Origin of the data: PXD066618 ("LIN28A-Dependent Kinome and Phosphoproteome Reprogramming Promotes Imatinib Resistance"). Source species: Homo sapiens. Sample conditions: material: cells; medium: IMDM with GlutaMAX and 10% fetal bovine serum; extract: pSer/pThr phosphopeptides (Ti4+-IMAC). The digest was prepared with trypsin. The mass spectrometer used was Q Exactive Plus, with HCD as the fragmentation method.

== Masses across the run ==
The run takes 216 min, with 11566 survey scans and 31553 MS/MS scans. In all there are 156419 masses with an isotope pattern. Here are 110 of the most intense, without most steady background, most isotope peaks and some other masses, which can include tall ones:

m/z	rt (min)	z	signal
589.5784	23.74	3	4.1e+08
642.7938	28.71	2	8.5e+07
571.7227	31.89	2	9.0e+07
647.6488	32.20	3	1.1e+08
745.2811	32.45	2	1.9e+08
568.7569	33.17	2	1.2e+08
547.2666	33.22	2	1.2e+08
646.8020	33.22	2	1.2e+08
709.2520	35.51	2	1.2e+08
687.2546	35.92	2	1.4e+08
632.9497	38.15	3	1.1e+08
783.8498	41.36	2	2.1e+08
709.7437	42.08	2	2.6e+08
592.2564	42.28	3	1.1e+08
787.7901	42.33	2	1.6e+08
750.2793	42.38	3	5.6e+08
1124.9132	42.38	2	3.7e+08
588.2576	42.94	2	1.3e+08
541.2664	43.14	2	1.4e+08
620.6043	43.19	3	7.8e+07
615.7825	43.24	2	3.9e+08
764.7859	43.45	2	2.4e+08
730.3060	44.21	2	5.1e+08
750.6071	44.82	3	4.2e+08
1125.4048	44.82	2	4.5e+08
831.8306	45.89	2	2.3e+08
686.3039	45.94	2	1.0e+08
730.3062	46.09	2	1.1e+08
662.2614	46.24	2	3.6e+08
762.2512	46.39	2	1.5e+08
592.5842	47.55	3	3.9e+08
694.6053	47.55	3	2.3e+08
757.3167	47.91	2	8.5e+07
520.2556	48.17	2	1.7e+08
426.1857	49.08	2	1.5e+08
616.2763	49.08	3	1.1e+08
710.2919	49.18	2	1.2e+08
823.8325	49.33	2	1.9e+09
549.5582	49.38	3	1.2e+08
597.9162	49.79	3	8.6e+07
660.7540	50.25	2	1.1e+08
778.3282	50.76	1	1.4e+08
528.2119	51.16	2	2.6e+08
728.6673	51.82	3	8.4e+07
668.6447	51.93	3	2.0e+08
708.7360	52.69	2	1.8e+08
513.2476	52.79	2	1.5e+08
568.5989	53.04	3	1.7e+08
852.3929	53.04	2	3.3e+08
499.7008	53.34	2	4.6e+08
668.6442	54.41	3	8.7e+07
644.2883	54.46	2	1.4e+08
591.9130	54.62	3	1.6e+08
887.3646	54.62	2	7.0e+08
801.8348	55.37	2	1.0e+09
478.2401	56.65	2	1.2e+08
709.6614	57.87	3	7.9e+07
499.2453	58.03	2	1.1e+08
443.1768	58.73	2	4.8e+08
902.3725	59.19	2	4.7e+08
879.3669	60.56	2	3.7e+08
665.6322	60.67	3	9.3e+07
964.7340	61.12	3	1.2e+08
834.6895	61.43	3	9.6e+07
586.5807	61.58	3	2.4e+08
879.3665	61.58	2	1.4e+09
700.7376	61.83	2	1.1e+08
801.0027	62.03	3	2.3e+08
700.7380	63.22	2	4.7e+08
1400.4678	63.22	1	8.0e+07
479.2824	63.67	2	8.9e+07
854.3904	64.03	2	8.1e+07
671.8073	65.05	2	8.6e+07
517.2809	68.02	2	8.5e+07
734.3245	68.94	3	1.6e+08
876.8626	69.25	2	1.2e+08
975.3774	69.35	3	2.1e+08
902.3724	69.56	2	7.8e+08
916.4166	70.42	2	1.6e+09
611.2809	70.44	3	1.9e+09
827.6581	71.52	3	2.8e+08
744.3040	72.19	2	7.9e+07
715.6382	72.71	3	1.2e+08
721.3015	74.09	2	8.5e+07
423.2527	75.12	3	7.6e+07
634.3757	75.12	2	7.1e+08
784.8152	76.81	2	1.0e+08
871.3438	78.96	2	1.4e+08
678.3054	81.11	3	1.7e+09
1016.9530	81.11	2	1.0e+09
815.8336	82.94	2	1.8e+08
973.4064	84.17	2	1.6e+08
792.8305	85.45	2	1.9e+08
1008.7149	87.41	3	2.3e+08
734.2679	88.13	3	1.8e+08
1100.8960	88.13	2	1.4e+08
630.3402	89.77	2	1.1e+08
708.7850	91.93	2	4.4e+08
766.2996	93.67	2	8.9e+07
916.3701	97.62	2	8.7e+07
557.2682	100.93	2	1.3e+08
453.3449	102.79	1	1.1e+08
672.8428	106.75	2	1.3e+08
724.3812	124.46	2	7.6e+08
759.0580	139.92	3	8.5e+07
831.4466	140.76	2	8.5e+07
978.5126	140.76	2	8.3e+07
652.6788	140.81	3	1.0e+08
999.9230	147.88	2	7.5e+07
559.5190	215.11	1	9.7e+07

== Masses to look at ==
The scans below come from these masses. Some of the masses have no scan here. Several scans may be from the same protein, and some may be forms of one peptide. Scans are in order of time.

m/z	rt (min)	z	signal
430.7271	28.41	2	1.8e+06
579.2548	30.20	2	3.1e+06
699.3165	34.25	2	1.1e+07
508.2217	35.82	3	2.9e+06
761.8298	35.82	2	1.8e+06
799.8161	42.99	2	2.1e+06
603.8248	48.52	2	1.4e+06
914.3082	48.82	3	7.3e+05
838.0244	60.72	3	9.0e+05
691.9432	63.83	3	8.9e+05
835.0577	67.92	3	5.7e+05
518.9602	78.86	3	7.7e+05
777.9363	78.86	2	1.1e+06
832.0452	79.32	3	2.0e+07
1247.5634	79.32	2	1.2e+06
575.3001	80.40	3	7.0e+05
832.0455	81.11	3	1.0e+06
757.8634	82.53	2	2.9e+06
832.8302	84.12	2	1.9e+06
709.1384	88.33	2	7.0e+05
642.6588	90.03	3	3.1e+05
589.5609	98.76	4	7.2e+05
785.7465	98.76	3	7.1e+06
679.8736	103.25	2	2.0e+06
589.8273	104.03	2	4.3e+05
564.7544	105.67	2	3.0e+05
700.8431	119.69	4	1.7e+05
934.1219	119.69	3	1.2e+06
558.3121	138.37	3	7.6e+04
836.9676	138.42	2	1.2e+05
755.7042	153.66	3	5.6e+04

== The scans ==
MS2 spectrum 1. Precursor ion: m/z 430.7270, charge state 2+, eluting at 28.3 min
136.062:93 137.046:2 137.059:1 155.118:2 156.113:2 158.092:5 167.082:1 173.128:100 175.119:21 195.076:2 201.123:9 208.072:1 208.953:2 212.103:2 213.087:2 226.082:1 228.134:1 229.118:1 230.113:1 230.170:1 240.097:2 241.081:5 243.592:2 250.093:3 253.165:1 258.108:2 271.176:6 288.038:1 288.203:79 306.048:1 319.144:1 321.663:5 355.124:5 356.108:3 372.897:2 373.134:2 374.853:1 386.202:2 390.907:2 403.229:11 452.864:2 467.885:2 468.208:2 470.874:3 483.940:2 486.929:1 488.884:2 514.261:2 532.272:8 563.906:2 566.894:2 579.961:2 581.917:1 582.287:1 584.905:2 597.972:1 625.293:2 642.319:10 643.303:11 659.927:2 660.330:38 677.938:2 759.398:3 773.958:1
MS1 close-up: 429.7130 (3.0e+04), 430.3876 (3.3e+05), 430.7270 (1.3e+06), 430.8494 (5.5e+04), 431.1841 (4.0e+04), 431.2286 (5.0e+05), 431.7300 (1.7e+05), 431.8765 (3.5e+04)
Assignments: none made
Possible peptides: none found

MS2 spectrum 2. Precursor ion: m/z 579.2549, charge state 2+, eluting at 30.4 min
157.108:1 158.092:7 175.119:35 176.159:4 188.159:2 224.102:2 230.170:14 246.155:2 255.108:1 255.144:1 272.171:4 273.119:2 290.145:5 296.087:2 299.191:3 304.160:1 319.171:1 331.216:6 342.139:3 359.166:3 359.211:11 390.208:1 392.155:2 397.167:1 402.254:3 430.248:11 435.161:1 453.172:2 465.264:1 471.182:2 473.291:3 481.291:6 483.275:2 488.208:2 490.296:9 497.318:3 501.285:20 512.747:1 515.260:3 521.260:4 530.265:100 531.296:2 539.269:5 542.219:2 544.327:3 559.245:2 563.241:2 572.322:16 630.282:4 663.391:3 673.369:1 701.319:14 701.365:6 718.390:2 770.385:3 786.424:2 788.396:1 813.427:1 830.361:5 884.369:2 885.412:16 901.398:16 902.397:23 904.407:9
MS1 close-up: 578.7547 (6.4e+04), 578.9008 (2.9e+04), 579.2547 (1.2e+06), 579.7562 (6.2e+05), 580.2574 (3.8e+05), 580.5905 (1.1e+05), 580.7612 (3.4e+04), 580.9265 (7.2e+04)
Assignments: 175.119 [y1 +R], 290.145 [y2 +D], 359.211 [b1 +(tmt)-E], 430.248 [b2 +A], 501.285 [b3 +A], 572.322 [b4 +A], 701.365 [b5 +E], 157.108 [y1-H2O], 158.092 [y1-NH3], 273.119 [y2-NH3], 359.166 [y3-H3PO4], 488.208 [y4-H3PO4], 559.245 [y5-H3PO4], 630.282 [y6-H3PO4], 701.319 [y7-H3PO4], 483.275 [b3-H2O], 770.385 [b6-H3PO4], 885.412 [b7-H3PO4], 331.216 [a1], 402.254 [a2], 473.291 [a3], 544.327 [a4], 673.369 [a5], 530.265 [parent-H3PO4 2+], 230.170 [intact tag]
Possible peptides: {"(tmt)-EAAAES(ph)DR": "99%"}

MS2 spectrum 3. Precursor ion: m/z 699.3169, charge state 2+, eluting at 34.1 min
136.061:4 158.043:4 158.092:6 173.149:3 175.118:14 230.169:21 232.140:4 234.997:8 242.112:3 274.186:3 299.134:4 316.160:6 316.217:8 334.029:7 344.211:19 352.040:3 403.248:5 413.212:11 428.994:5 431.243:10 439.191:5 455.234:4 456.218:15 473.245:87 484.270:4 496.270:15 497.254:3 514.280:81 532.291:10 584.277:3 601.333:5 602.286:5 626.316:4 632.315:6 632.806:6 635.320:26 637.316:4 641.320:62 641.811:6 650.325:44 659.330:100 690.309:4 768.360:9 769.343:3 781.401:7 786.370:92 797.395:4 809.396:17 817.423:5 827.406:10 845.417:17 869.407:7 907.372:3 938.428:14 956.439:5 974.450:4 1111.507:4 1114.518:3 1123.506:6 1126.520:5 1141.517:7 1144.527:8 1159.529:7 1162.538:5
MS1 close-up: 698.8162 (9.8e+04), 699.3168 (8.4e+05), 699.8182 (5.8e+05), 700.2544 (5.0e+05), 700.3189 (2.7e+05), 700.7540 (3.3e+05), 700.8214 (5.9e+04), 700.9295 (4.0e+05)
Assignments: 175.118 [y1 +R], 232.140 [y2 +G], 473.245 [y5 +PGS], 602.286 [y6 +E], 786.370 [y8 +PS], 344.211 [b1 +(tmt)-N], 431.243 [b2 +S], 158.092 [y1-NH3], 455.234 [y5-H2O], 456.218 [y5-NH3], 584.277 [y6-H2O], 768.360 [y8-H2O], 769.343 [y8-NH3], 869.407 [y9-H3PO4], 956.439 [y10-H3PO4], 514.280 [b3-H3PO4], 827.406 [b6-H3PO4], 907.372 [b6-H2O], 316.217 [a1], 403.248 [a2], 650.325 [parent-H3PO4 2+], 690.309 [parent-H2O 2+], 242.112 [int PGS], 299.134 [int PGSG], 230.169 [intact tag]
Possible peptides: {"(tmt)-NST(ph)PSEPGSGR": "98%"}

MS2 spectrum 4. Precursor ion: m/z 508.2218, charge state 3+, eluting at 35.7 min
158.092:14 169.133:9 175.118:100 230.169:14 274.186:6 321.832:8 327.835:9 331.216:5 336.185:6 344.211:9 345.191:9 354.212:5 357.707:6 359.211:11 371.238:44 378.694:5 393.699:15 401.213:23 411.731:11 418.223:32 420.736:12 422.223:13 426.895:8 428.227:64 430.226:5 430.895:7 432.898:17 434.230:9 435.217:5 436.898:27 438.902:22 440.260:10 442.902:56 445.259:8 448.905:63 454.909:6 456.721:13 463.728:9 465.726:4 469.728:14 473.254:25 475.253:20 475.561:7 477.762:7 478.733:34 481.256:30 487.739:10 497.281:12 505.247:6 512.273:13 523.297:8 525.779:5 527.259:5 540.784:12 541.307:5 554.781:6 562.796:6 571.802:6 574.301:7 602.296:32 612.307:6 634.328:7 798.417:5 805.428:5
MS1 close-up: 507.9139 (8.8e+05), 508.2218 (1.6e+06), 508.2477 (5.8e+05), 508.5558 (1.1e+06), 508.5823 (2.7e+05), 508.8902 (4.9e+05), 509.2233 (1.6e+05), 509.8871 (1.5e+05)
Assignments: 175.118 [y1 +R], 274.186 [y2 +V], 371.238 [y3 +P], 359.211 [b1 +(tmt)-E], 158.092 [y1-NH3], 354.212 [y3-NH3], 440.260 [y4-H3PO4], 541.307 [y5-H3PO4], 428.227 [b2-H3PO4], 336.185 [b4-H3PO4 2+], 393.699 [b5-H3PO4 2+], 331.216 [a1], 475.561 [parent-H3PO4 3+], 230.169 [intact tag]
Possible peptides: {"(tmt)-ES(ph)SRDTS(ph)PVR": "70%", "(tmt)-ESS(ph)RDTS(ph)PVR": "25%"}
These differ only in where the modification sits.

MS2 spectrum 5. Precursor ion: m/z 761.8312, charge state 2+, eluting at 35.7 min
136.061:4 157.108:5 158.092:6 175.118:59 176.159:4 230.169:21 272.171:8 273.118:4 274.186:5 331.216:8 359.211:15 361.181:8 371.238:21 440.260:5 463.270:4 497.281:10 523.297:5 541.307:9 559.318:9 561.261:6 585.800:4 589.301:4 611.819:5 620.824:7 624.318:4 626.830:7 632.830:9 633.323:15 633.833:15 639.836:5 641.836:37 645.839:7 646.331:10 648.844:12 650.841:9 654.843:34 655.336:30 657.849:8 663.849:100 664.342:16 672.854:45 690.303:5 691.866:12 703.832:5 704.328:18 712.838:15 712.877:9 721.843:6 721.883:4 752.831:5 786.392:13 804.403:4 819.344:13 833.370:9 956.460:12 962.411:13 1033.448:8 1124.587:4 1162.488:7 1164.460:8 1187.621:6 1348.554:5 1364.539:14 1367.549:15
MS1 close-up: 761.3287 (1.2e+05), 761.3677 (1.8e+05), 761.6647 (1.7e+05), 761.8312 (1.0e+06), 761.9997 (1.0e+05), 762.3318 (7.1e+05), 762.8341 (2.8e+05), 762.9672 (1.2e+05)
Assignments: 175.118 [y1 +R], 274.186 [y2 +V], 371.238 [y3 +P], 359.211 [b1 +(tmt)-E], 157.108 [y1-H2O], 158.092 [y1-NH3], 440.260 [y4-H3PO4], 541.307 [y5-H3PO4], 786.392 [b5-H3PO4], 331.216 [a1], 712.838 [parent-H3PO4 2+], 230.169 [intact tag]
Possible peptides: {"(tmt)-ES(ph)SRDTS(ph)PVR": "45%", "(tmt)-ESS(ph)RDTS(ph)PVR": "40%", "(tmt)-ESSRDT(ph)S(ph)PVR": "10%"}
These differ only in where the modification sits.

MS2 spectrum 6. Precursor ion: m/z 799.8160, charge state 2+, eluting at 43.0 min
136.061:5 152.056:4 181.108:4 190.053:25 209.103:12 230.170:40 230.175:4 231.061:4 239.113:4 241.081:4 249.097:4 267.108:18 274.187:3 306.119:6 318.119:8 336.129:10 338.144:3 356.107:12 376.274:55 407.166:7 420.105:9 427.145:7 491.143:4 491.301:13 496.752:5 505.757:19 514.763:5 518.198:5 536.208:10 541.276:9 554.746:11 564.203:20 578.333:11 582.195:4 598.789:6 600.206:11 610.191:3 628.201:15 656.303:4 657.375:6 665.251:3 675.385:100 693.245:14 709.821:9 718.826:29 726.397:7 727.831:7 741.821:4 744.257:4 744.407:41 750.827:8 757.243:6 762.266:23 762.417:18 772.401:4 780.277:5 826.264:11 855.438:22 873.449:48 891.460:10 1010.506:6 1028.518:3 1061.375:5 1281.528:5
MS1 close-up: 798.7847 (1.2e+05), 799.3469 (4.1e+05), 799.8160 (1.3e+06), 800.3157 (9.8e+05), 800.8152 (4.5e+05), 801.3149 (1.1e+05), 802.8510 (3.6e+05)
Assignments: 376.274 [y1 +K(tmt)], 491.301 [y2 +D], 578.333 [y3 +S], 675.385 [y4 +P], 554.746 [y7 2+ +HES(ph)], 190.053 [b1 +(ac)-M(ox)], 420.105 [b3 +DD], 491.143 [b4 +A], 628.201 [b5 +H], 757.243 [b6 +E], 657.375 [y4-H2O], 744.407 [y5-H3PO4], 873.449 [y6-H3PO4], 1010.506 [y7-H3PO4], 505.757 [y7-H3PO4 2+], 541.276 [y8-H3PO4 2+], 598.789 [y9-H3PO4 2+], 656.303 [y10-H3PO4 2+], 241.081 [b2-CH4SO], 356.107 [b3-CH4SO], 427.145 [b4-CH4SO], 564.203 [b5-CH4SO], 610.191 [b5-H2O], 693.245 [b6-CH4SO], 826.264 [b7-H3PO4], 600.206 [a5], 750.827 [parent-H3PO4 2+], 181.108 [int AH-CO], 209.103 [int AH], 231.061 [int DD], 239.113 [int HE-CO], 249.097 [int HE-H2O], 267.108 [int HE], 338.144 [int AHE], 230.170 [intact tag]
Possible peptides: {"(ac)-M(ox)DDAHES(ph)PSDK(tmt)": "99%"}

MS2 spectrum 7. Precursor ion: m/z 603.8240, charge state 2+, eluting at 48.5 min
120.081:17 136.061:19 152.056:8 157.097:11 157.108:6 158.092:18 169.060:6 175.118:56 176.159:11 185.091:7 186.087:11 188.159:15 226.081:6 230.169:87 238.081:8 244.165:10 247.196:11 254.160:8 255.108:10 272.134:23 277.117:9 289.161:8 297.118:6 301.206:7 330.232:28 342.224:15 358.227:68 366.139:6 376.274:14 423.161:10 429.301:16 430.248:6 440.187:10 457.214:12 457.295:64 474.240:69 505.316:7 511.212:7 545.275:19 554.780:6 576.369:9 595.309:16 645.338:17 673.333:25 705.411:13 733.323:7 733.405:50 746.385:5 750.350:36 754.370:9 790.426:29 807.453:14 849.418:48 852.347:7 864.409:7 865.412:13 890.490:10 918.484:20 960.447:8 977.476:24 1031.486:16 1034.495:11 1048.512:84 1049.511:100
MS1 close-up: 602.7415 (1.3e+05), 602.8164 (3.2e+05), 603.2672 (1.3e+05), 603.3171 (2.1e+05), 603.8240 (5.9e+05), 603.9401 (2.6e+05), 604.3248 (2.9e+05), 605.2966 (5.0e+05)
Assignments: 175.118 [y1 +R], 289.161 [y2 +N], 474.240 [y4 +GQ], 750.350 [y6 +FE], 849.418 [y7 +V], 358.227 [b1 +(tmt)-Q], 457.295 [b2 +V], 733.405 [b4 +FE], 790.426 [b5 +G], 918.484 [b6 +Q], 157.108 [y1-H2O], 158.092 [y1-NH3], 272.134 [y2-NH3], 457.214 [y4-NH3], 733.323 [y6-NH3], 330.232 [a1], 429.301 [a2], 576.369 [a3], 705.411 [a4], 890.490 [a6], 595.309 [parent-NH3 2+], 186.087 [int GQ], 277.117 [int FE], 120.081 [imm F], 230.169 [intact tag]
Possible peptides: {"(tmt)-QVFEGQNR": "99%"}

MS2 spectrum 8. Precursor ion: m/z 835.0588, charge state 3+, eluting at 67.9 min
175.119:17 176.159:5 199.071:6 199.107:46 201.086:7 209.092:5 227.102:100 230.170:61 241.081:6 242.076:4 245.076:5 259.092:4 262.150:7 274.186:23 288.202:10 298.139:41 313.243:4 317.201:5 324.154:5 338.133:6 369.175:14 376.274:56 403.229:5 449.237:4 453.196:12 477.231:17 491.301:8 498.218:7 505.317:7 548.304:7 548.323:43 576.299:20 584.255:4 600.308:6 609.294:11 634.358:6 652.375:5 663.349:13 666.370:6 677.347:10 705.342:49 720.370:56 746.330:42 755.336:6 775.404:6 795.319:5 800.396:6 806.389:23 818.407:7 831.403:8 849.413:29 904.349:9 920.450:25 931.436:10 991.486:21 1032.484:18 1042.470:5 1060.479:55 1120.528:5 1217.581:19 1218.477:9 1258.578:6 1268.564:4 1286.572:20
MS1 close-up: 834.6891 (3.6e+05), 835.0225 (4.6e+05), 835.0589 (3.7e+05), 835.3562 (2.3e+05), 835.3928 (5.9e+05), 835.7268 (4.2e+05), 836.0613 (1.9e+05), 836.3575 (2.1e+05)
Assignments: 376.274 [y1 +K(tmt)], 491.301 [y2 +D], 548.323 [y3 +G], 663.349 [y4 +D], 720.370 [y5 +G], 849.413 [y6 +E], 920.450 [y7 +A], 991.486 [y8 +A], 1120.528 [y9 +E], 1217.581 [y10 +P], 609.294 [y10 2+], 317.201 [b1 +(tmt)-S], 477.231 [b2 +C(cam)], 576.299 [b3 +V], 705.342 [b4 +E], 931.436 [b6 +EP], 1060.479 [b7 +E], 1286.572 [b9 +PE], 831.403 [y6-H2O], 1042.470 [b7-H2O], 1268.564 [b9-H2O], 449.237 [a2], 548.304 [a3], 677.347 [a4], 1032.484 [a7], 1258.578 [a9], 199.107 [int EP-CO], 201.086 [int EA], 209.092 [int EP-H2O], 227.102 [int EP], 241.081 [int EE-H2O], 259.092 [int EE], 298.139 [int PEA], 324.154 [int PEP], 369.175 [int PEAA], 453.196 [int EPEP], 498.218 [int PEAAE], 230.170 [intact tag]
Possible peptides: {"(tmt)-SC(cam)VEEPEPEPEAAEGDGDK(tmt)": "99%"}

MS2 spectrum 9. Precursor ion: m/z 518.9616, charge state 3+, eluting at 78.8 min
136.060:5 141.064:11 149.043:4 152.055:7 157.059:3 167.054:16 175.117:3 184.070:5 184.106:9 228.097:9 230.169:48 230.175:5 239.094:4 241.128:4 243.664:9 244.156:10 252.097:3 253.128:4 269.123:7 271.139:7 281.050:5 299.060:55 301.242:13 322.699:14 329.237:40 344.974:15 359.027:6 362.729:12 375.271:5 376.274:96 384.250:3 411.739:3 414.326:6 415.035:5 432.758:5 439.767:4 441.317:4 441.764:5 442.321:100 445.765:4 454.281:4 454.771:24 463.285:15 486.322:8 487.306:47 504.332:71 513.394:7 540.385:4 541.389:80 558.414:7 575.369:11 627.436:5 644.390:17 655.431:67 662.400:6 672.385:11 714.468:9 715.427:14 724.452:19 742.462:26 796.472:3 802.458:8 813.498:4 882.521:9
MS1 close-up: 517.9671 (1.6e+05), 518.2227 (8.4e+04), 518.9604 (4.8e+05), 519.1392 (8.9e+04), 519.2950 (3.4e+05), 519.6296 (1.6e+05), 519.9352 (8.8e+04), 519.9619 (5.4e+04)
Assignments: 376.274 [y1 +K(tmt)], 504.332 [y2 +Q], 575.369 [y3 +A], 329.237 [b1 +(tmt)-V], 442.321 [b2 +L], 541.389 [b3 +V], 655.431 [b4 +N], 742.462 [b5 +S], 813.498 [b6 +A], 486.322 [y2-H2O], 487.306 [y2-NH3], 244.156 [y2-NH3 2+], 644.390 [y4-H3PO4], 322.699 [y4-H3PO4 2+], 715.427 [y5-H3PO4], 802.458 [y6-H3PO4], 724.452 [b5-H2O], 796.472 [b6-NH3], 882.521 [b7-H3PO4], 301.242 [a1], 414.326 [a2], 513.394 [a3], 627.436 [a4], 714.468 [a5], 230.169 [intact tag]
Possible peptides: {"(tmt)-VLVNSAS(ph)AQK(tmt)": "99%"}

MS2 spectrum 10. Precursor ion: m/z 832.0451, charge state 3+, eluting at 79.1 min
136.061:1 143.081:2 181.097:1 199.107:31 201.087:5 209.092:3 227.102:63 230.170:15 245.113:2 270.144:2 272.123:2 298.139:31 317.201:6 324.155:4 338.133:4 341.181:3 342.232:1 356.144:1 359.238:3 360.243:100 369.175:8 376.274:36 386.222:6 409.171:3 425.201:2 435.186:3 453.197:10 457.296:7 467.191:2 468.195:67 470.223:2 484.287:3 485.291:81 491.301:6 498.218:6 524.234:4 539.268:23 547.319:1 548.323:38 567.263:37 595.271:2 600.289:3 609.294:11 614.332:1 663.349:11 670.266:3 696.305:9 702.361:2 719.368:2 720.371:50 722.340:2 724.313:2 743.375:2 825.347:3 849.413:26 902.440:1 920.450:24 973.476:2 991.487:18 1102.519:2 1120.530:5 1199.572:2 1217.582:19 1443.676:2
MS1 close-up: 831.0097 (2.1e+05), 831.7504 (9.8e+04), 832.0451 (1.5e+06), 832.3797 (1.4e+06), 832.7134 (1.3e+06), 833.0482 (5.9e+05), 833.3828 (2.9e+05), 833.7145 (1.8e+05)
Relative to scan 8, this peptide measures about 9.04 Da lighter. Shared peaks include scan 8's y4, y5, y6, y7, y8, y9, y10 and y10 2+. Shifted by that mass: scan 8's b2 to 468.195, b3 to 567.263, b4 to 696.305.
Assignments: 376.274 [y1 +K(tmt)], 491.301 [y2 +D], 548.323 [y3 +G], 663.349 [y4 +D], 720.371 [y5 +G], 849.413 [y6 +E], 920.450 [y7 +A], 991.487 [y8 +A], 1120.530 [y9 +E], 1217.582 [y10 +P], 609.294 [y10 2+], 1443.676 [y12 +PE], 722.340 [y12 2+], 317.201 [b1 +(tmt)-S], 468.195 [b2 +C(triox)], 567.263 [b3 +V], 696.305 [b4 +E], 825.347 [b5 +E], 702.361 [y5-H2O], 902.440 [y7-H2O], 973.476 [y8-H2O], 1102.519 [y9-H2O], 1199.572 [y10-H2O], 600.289 [y10-H2O 2+], 539.268 [a3], 143.081 [int AA], 199.107 [int EP-CO], 201.087 [int EA], 209.092 [int EP-H2O], 227.102 [int EP], 272.123 [int EAA], 298.139 [int PEA], 324.155 [int PEP], 338.133 [int EEP-H2O], 356.144 [int EEP], 369.175 [int PEAA], 453.197 [int EPEP], 498.218 [int PEAAE], 524.234 [int PEPEA], 595.271 [int PEPEAA], 230.170 [intact tag]
Possible peptides: {"(tmt)-SC(triox)VEEPEPEPEAAEGDGDK(tmt)": "90%"}

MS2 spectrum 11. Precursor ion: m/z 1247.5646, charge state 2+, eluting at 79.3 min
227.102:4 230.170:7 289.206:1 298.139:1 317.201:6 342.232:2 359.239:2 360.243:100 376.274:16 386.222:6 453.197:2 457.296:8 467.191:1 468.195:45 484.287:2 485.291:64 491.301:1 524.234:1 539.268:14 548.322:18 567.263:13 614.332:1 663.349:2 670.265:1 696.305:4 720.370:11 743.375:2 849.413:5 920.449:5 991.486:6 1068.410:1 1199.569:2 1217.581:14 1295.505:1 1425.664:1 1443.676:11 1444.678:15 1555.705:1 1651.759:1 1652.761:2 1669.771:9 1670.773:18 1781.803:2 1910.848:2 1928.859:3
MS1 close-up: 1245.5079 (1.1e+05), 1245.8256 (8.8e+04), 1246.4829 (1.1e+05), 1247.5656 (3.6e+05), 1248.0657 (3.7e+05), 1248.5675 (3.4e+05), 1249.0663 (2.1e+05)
Same neutral mass as scan 10, in a different charge state and at about the same time. The peaks in common include scan 10's y3, y4, y5, y6, y7, y8, y10 and y12.
Assignments: 376.274 [y1 +K(tmt)], 491.301 [y2 +D], 548.322 [y3 +G], 663.349 [y4 +D], 720.370 [y5 +G], 849.413 [y6 +E], 920.449 [y7 +A], 991.486 [y8 +A], 1217.581 [y10 +PE], 1443.676 [y12 +PE], 1669.771 [y14 +PE], 317.201 [b1 +(tmt)-S], 468.195 [b2 +C(triox)], 567.263 [b3 +V], 696.305 [b4 +E], 1199.569 [y10-H2O], 1425.664 [y12-H2O], 1651.759 [y14-H2O], 289.206 [a1], 539.268 [a3], 227.102 [int EP], 298.139 [int PEA], 453.197 [int EPEP], 524.234 [int PEPEA], 230.170 [intact tag], 1444.678 [y12 isotope], 1652.761 [y14-H2O isotope]
Possible peptides: {"(tmt)-SC(triox)VEEPEPEPEAAEGDGDK(tmt)": "90%"}

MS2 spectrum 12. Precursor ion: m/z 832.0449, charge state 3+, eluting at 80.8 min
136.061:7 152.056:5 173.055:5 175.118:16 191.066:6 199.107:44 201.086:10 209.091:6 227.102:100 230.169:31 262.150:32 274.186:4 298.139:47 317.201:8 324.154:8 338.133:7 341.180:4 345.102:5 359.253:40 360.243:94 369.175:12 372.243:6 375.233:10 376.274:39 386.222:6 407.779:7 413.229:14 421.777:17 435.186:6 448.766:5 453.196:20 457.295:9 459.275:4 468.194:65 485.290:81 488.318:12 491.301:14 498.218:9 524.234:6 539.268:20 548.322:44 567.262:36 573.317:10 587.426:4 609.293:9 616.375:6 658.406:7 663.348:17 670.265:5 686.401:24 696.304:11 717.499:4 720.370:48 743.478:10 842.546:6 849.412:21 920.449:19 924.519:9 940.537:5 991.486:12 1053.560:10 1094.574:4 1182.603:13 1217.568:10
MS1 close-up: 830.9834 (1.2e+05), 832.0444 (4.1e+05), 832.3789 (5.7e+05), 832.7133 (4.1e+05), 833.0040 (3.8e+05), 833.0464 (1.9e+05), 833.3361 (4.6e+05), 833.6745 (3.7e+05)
The same precursor as scan 10, but 2 min later. Shared peaks include scan 10's y2, y3, y4, y5, y6, y7, y8 and y10 2+.
Assignments: 376.274 [y1 +K(tmt)], 491.301 [y2 +D], 548.322 [y3 +G], 663.348 [y4 +D], 720.370 [y5 +G], 849.412 [y6 +E], 920.449 [y7 +A], 991.486 [y8 +A], 609.293 [y10 2+ +PE], 317.201 [b1 +(tmt)-S], 468.194 [b2 +C(triox)], 567.262 [b3 +V], 696.304 [b4 +E], 539.268 [a3], 298.139 [int PEA], 324.154 [int PEP], 345.102 [int GDGD], 369.175 [int PEAA], 453.196 [int EPEP], 498.218 [int PEAAE], 524.234 [int PEPEA], 230.169 [intact tag]
Possible peptides: {"(tmt)-SC(triox)VEEPEPEPEAAEGDGDK(tmt)": "90%"}

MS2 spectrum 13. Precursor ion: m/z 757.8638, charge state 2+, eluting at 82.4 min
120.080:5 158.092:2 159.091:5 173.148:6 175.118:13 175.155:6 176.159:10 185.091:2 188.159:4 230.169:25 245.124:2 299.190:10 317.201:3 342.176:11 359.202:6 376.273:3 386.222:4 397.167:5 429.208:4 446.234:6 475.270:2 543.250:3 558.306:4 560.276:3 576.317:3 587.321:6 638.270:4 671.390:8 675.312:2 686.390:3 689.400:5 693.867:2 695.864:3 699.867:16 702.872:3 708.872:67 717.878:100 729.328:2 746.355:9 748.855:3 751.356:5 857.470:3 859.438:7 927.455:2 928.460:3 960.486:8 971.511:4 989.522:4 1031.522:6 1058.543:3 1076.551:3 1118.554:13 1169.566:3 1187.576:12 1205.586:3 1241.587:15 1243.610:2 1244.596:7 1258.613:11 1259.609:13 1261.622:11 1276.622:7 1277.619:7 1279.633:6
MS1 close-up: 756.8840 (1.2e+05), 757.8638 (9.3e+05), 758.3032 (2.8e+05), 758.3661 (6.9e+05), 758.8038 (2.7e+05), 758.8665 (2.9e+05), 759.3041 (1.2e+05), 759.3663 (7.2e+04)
Assignments: 175.118 [y1 +R], 359.202 [y3 +PS], 446.234 [y4 +S], 560.276 [y5 +N], 746.355 [y6 +W], 859.438 [y7 +L], 960.486 [y8 +T], 1031.522 [y9 +A], 1118.554 [y10 +S], 397.167 [b1 +(tmt)-S(ph)], 158.092 [y1-NH3], 245.124 [y2-NH3], 342.176 [y3-NH3], 429.208 [y4-NH3], 543.250 [y5-NH3], 729.328 [y6-NH3], 386.222 [b2-H3PO4], 558.306 [b4-H3PO4], 638.270 [b4-H2O], 671.390 [b5-H3PO4], 751.356 [b5-H2O], 857.470 [b6-H3PO4], 971.511 [b7-H3PO4], 1058.543 [b8-H3PO4], 708.872 [parent-H3PO4 2+], 748.855 [parent-H2O 2+], 159.091 [imm W], 230.169 [intact tag]
Possible peptides: {"(tmt)-S(ph)SATLWNSPSR": "98%"}

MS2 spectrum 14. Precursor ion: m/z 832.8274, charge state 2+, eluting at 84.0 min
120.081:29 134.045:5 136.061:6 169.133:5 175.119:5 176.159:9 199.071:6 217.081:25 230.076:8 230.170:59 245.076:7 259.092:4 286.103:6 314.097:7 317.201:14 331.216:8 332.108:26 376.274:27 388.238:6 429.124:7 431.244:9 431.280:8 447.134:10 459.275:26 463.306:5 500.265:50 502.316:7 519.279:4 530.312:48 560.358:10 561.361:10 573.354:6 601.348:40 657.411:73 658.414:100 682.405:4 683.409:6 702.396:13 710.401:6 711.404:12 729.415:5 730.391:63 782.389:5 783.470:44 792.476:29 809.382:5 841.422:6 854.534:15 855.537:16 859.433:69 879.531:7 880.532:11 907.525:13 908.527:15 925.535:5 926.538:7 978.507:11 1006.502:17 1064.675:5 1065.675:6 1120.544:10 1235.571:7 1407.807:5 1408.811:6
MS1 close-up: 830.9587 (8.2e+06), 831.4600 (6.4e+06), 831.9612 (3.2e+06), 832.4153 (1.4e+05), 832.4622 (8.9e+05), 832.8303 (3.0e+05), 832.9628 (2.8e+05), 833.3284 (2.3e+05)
Assignments: 134.045 [y1 +D], 331.216 [b1 +(tmt)-T], 388.238 [b2 +G], 459.275 [b3 +A], 530.312 [b4 +A], 601.348 [b5 +A], 730.391 [b6 +E], 859.433 [b7 +E], 1006.502 [b8 +F], 1120.544 [b9 +N], 1235.571 [b10 +D], 217.081 [y2-H3PO4], 332.108 [y3-H3PO4], 447.134 [y4-H3PO4], 841.422 [b7-H2O], 431.280 [a3], 502.316 [a4], 573.354 [a5], 702.396 [a6], 978.507 [a8], 120.081 [imm F], 230.170 [intact tag]
Possible peptides: {"(tmt)-TGAAAEEFNDDT(ph)D": "99%"}

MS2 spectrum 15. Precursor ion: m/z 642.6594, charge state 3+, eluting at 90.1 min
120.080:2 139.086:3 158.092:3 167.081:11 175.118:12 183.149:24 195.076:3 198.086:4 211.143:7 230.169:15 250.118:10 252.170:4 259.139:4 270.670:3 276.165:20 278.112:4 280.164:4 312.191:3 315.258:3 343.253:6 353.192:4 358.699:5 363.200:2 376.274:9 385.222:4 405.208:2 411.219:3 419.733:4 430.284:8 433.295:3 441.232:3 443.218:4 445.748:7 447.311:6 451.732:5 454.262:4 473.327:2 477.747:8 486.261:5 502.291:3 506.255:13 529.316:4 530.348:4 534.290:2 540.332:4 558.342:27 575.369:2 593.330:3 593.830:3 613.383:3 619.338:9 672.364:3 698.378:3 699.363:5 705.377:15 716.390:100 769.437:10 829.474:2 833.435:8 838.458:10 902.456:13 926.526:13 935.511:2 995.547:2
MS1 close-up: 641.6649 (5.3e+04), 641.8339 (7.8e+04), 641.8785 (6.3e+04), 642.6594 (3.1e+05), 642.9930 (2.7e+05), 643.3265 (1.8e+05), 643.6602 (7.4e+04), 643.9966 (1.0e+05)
Assignments: 175.118 [y1 +R], 276.165 [y2 +T], 405.208 [y3 +E], 506.255 [y4 +T], 619.338 [y5 +L], 716.390 [y6 +P], 358.699 [y6 2+], 829.474 [y7 +I], 926.526 [y8 +P], 343.253 [b1 +(tmt)-L], 430.284 [b2 +S], 558.342 [b3 +Q], 705.377 [b4 +M(ox)], 833.435 [b5 +Q], 158.092 [y1-NH3], 259.139 [y2-NH3], 698.378 [y6-H2O], 699.363 [y6-NH3], 995.547 [y9-H3PO4], 540.332 [b3-H2O], 769.437 [b5-CH4SO], 902.456 [b6-H3PO4], 315.258 [a1], 530.348 [a3], 183.149 [int PI-CO], 211.143 [int PI], 312.191 [int PLT], 441.232 [int PLTE], 230.169 [intact tag]
Possible peptides: {"(tmt)-LSQM(ox)QS(ph)PIPLTETR": "99%"}

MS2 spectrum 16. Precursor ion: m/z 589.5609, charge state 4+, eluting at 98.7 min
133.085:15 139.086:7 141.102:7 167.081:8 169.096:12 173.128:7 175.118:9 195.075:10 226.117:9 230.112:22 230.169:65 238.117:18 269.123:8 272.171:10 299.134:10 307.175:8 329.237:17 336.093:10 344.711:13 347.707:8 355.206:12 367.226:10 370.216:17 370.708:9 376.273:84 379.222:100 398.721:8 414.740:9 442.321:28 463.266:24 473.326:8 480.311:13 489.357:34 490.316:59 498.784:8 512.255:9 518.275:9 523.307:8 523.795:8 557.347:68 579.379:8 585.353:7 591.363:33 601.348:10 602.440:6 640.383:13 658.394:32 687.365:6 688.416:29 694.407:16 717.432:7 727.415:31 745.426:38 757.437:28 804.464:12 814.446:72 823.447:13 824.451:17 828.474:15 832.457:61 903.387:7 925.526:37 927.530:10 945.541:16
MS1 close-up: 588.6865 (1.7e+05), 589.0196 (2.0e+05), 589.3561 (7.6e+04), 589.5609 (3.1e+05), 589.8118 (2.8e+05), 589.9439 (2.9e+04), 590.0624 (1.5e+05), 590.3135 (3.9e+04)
Assignments: 376.273 [y1 +K(tmt)], 490.316 [y2 +N], 591.363 [y3 +T], 688.416 [y4 +P], 344.711 [y4 2+], 512.255 [y7 2+ +PAS(ph)], 329.237 [b1 +(tmt)-V], 442.321 [b2 +L], 557.347 [b3 +D], 658.394 [b4 +T], 745.426 [b5 +S], 832.457 [b6 +S], 945.541 [b7 +L], 757.437 [y5-H3PO4], 379.222 [y5-H3PO4 2+], 828.474 [y6-H3PO4], 414.740 [y6-H3PO4 2+], 925.526 [y7-H3PO4], 463.266 [y7-H3PO4 2+], 498.784 [y8-H3PO4 2+], 640.383 [b4-H2O], 727.415 [b5-H2O], 814.446 [b6-H2O], 927.530 [b7-H2O], 717.432 [a5], 804.464 [a6], 141.102 [int AP-CO], 169.096 [int AP], 230.112 [int TQ], 336.093 [int PAS(ph)], 230.169 [intact tag]
Possible peptides: {"(tmt)-VLDTSSLTQSAPAS(ph)PTNK(tmt)": "99%"}

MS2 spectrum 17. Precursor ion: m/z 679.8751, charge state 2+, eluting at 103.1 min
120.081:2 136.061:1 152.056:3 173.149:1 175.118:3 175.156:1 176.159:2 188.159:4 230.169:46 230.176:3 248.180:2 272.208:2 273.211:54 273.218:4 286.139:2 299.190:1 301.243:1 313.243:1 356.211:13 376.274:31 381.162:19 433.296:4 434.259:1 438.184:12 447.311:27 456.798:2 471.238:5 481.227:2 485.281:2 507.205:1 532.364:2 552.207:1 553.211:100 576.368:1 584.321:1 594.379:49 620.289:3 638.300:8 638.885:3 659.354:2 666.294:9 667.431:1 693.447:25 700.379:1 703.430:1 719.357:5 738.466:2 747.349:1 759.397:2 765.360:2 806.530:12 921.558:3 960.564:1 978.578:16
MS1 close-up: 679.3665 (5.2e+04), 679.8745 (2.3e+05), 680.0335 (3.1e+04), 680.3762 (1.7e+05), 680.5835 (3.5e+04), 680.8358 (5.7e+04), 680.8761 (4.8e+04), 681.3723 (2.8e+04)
Assignments: 376.274 [y1 +K(tmt)], 447.311 [y2 +A], 594.379 [y3 +F], 693.447 [y4 +V], 806.530 [y5 +L], 921.558 [y6 +D], 978.578 [y7 +G], 381.162 [b1 +(tmt)-C(triox)], 438.184 [b2 +G], 553.211 [b3 +D], 666.294 [b4 +L], 765.360 [b5 +V], 576.368 [y3-H2O], 960.564 [y7-H2O], 747.349 [b5-H2O], 638.300 [a4], 286.139 [int GDL], 120.081 [imm F], 230.169 [intact tag]
Possible peptides: {"(tmt)-C(triox)GDLVFAK(tmt)": "90%"}

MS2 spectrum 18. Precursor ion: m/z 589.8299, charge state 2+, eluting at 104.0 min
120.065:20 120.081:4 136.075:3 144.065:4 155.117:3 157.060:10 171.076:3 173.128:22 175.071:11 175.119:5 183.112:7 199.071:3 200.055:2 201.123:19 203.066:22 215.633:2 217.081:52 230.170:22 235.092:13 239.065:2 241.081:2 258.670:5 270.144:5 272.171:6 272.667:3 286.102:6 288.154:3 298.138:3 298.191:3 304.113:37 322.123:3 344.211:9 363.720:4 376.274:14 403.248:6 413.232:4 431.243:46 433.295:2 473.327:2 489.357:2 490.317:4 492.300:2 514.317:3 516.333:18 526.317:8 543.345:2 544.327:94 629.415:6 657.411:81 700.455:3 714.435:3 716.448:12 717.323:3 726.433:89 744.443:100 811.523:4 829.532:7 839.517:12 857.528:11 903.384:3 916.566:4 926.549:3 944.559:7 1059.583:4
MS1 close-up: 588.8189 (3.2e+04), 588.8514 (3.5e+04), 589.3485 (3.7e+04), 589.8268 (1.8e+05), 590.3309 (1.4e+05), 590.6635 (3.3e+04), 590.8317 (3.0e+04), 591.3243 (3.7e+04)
Assignments: 120.065 [y1 +T], 235.092 [y2 +D], 322.123 [y3 +S], 344.211 [b1 +(tmt)-N], 431.243 [b2 +S], 544.327 [b3 +L], 657.411 [b4 +L], 744.443 [b5 +S], 857.528 [b6 +L], 944.559 [b7 +S], 1059.583 [b8 +D], 217.081 [y2-H2O], 304.113 [y3-H2O], 413.232 [b2-H2O], 526.317 [b3-H2O], 726.433 [b5-H2O], 839.517 [b6-H2O], 926.549 [b7-H2O], 403.248 [a2], 516.333 [a3], 629.415 [a4], 716.448 [a5], 829.532 [a6], 916.566 [a7], 173.128 [int SL-CO], 175.071 [int SD-CO], 183.112 [int SL-H2O], 201.123 [int SL], 203.066 [int SD], 270.144 [int SLS-H2O], 288.154 [int SLS], 230.170 [intact tag]
Possible peptides: {"(tmt)-NSLLSLSDT": "99%"}

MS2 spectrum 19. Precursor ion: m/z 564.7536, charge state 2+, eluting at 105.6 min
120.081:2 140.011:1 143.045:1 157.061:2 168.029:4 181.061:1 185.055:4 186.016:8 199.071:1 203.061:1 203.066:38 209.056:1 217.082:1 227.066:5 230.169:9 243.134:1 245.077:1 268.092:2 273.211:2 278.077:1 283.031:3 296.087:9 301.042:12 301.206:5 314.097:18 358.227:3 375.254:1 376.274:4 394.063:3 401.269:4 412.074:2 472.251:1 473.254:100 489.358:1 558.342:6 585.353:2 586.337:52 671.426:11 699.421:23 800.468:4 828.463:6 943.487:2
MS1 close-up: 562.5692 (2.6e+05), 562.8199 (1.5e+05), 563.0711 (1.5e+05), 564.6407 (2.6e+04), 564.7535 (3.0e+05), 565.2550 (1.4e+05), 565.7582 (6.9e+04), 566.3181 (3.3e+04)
Assignments: 186.016 [y1 +S(ph)], 301.042 [y2 +D], 301.206 [b1 +(tmt)-A], 358.227 [b2 +G], 473.254 [b3 +D], 586.337 [b4 +L], 699.421 [b5 +L], 828.463 [b6 +E], 943.487 [b7 +D], 203.066 [y2-H3PO4], 283.031 [y2-H2O], 412.074 [y3-H2O], 273.211 [a1], 558.342 [a4], 671.426 [a5], 800.468 [a6], 217.082 [int ED-CO], 227.066 [int ED-H2O], 243.134 [int LE], 245.077 [int ED], 230.169 [intact tag]
Possible peptides: {"(tmt)-AGDLLEDS(ph)": "99%"}

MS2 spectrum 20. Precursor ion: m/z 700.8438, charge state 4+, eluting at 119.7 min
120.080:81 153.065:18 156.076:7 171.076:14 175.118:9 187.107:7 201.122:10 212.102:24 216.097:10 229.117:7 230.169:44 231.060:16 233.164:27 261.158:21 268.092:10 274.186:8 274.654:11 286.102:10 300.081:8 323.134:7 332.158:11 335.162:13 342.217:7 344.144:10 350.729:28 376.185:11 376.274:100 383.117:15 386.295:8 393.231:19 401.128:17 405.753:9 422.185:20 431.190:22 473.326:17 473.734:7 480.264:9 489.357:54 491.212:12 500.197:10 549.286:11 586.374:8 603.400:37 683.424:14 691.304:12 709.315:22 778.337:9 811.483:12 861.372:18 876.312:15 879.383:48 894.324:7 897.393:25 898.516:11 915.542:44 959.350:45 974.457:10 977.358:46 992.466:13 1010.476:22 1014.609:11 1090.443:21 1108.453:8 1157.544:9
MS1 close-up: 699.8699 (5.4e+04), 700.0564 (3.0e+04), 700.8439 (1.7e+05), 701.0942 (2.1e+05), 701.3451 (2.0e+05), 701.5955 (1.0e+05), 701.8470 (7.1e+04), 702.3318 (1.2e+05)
Assignments: 376.274 [y1 +K(tmt)], 489.357 [y2 +L], 603.400 [y3 +N], 350.729 [y4 2+ +P], 915.542 [y6 +SQ], 1014.609 [y7 +V], 393.231 [b1 +(tmt)-Y], 480.264 [b2 +S], 894.324 [b5 +S(ph)C(cam)S], 1108.453 [b7 +TI], 586.374 [y3-NH3], 683.424 [y4-NH3], 342.217 [y4-NH3 2+], 811.483 [y5-NH3], 898.516 [y6-NH3], 549.286 [b3-H3PO4], 709.315 [b4-H3PO4], 876.312 [b5-H2O], 897.393 [b6-H3PO4], 977.358 [b6-H2O], 1010.476 [b7-H3PO4], 1090.443 [b7-H2O], 1157.544 [b8-H3PO4], 187.107 [int VS], 201.122 [int TV], 212.102 [int PN], 216.097 [int SQ], 229.117 [int LD], 231.060 [int DD], 233.164 [int IF-CO], 261.158 [int IF], 344.144 [int LDD], 376.185 [int FLD], 491.212 [int FLDD], 120.080 [imm F], 230.169 [intact tag]
Possible peptides: {"(tmt)-YSS(ph)C(cam)STIFLDDSTVSQPNLK(tmt)": "95%"}

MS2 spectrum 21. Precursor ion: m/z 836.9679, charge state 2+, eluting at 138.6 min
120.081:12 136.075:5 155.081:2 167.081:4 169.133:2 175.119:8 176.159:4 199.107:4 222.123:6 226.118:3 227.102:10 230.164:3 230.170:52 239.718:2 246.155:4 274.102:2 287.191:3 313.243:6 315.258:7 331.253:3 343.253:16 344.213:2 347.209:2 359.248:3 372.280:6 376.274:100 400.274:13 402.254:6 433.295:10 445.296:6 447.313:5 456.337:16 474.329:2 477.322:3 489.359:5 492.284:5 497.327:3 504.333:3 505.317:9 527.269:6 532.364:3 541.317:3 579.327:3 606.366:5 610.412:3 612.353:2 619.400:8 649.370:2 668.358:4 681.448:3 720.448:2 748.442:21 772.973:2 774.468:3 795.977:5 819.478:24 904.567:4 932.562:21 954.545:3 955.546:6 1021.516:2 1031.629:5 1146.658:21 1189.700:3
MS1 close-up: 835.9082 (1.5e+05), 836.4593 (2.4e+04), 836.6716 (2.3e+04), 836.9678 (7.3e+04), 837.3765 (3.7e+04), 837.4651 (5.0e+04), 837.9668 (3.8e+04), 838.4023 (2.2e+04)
Assignments: 376.274 [y1 +K(tmt)], 527.269 [y2 +C(triox)], 343.253 [b1 +(tmt)-L], 456.337 [b2 +L], 619.400 [b3 +Y], 748.442 [b4 +E], 819.478 [b5 +A], 932.562 [b6 +L], 1031.629 [b7 +V], 1146.658 [b8 +D], 359.248 [y1-NH3], 315.258 [a1], 720.448 [a4], 904.567 [a6], 136.075 [imm Y], 230.170 [intact tag]
Possible peptides: {"(tmt)-LLYEALVDC(triox)K(tmt)": "90%"}

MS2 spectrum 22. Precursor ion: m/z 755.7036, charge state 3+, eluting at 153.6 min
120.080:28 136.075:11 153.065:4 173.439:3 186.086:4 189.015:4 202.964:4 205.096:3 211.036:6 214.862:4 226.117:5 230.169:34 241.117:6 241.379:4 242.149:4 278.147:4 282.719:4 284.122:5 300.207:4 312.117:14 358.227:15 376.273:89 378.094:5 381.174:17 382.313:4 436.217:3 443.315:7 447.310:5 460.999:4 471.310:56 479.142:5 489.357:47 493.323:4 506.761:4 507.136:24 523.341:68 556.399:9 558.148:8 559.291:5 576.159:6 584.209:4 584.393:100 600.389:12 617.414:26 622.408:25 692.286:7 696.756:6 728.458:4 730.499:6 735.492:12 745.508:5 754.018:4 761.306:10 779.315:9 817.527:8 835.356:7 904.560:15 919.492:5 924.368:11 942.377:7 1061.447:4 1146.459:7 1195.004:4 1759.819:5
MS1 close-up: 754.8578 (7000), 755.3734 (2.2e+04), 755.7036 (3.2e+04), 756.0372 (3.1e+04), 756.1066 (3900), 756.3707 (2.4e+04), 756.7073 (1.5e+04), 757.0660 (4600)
Assignments: none made
Possible peptides: no reliable match

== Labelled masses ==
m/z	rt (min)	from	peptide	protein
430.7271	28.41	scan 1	unassigned	-
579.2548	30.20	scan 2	(tmt)-EAAAES(ph)DR	RNF139
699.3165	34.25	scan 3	(tmt)-NST(ph)PSEPGSGR	HDGF
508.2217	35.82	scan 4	(tmt)-ES(ph)SRDTS(ph)PVR (site uncertain)	CLASP2
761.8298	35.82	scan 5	(tmt)-ES(ph)SRDTS(ph)PVR (site uncertain)	CLASP2
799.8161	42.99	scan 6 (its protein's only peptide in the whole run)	(ac)-M(ox)DDAHES(ph)PSDK(tmt)	TAF11 (rests on one peptide)
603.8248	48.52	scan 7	(tmt)-QVFEGQNR	LMAN1
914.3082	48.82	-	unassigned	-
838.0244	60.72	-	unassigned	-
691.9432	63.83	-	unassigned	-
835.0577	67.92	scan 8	(tmt)-SC(cam)VEEPEPEPEAAEGDGDK(tmt)	HDGF
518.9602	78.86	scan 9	(tmt)-VLVNSAS(ph)AQK(tmt)	CLASP2
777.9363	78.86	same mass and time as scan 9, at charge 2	(tmt)-VLVNSAS(ph)AQK(tmt)	CLASP2
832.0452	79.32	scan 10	(tmt)-SC(triox)VEEPEPEPEAAEGDGDK(tmt)	HDGF
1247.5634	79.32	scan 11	(tmt)-SC(triox)VEEPEPEPEAAEGDGDK(tmt)	HDGF
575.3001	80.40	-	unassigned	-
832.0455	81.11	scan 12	(tmt)-SC(triox)VEEPEPEPEAAEGDGDK(tmt)	HDGF
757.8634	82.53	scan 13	(tmt)-S(ph)SATLWNSPSR	MAP7D1
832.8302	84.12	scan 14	(tmt)-TGAAAEEFNDDT(ph)D	RNF139
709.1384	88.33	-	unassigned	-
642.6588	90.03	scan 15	(tmt)-LSQM(ox)QS(ph)PIPLTETR	CTU2
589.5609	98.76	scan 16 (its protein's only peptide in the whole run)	(tmt)-VLDTSSLTQSAPAS(ph)PTNK(tmt)	RPTOR (rests on one peptide)
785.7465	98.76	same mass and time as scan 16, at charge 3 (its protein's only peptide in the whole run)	(tmt)-VLDTSSLTQSAPAS(ph)PTNK(tmt)	RPTOR (rests on one peptide)
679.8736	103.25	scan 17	(tmt)-C(triox)GDLVFAK(tmt)	HDGF
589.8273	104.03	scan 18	(tmt)-NSLLSLSDT	EIF3M
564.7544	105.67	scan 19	(tmt)-AGDLLEDS(ph)	HDGF
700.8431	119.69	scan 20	(tmt)-YSS(ph)C(cam)STIFLDDSTVSQPNLK(tmt)	CCNY
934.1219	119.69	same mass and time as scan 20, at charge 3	(tmt)-YSS(ph)C(cam)STIFLDDSTVSQPNLK(tmt)	CCNY
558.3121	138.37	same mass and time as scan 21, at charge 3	(tmt)-LLYEALVDC(triox)K(tmt)	EIF3M
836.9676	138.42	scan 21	(tmt)-LLYEALVDC(triox)K(tmt)	EIF3M
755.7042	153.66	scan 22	unassigned	-

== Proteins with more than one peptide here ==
- Scans 2 and 14: 2 peptides of E3 ubiquitin-protein ligase RNF139 (RNF139, Q8WU17). These scans cover residues 620-627 and 652-664 of its 664 residues.
- Scans 3, 8, 10, 11, 12, 17 and 19: 4 peptides of Hepatoma-derived growth factor (HDGF, P51858). These scans cover residues 12-19, 107-125, 158-165 and 198-208 of its 240 residues.
- Scans 4, 5 and 9: 2 peptides of CLIP-associating protein 2 (CLASP2, O75122). These scans cover residues 483-492 and 535-544 of its 1294 residues.
- Scans 18 and 21: 2 peptides of Eukaryotic translation initiation factor 3 subunit M (EIF3M, Q7L2H7). These scans cover residues 167-176 and 366-374 of its 374 residues.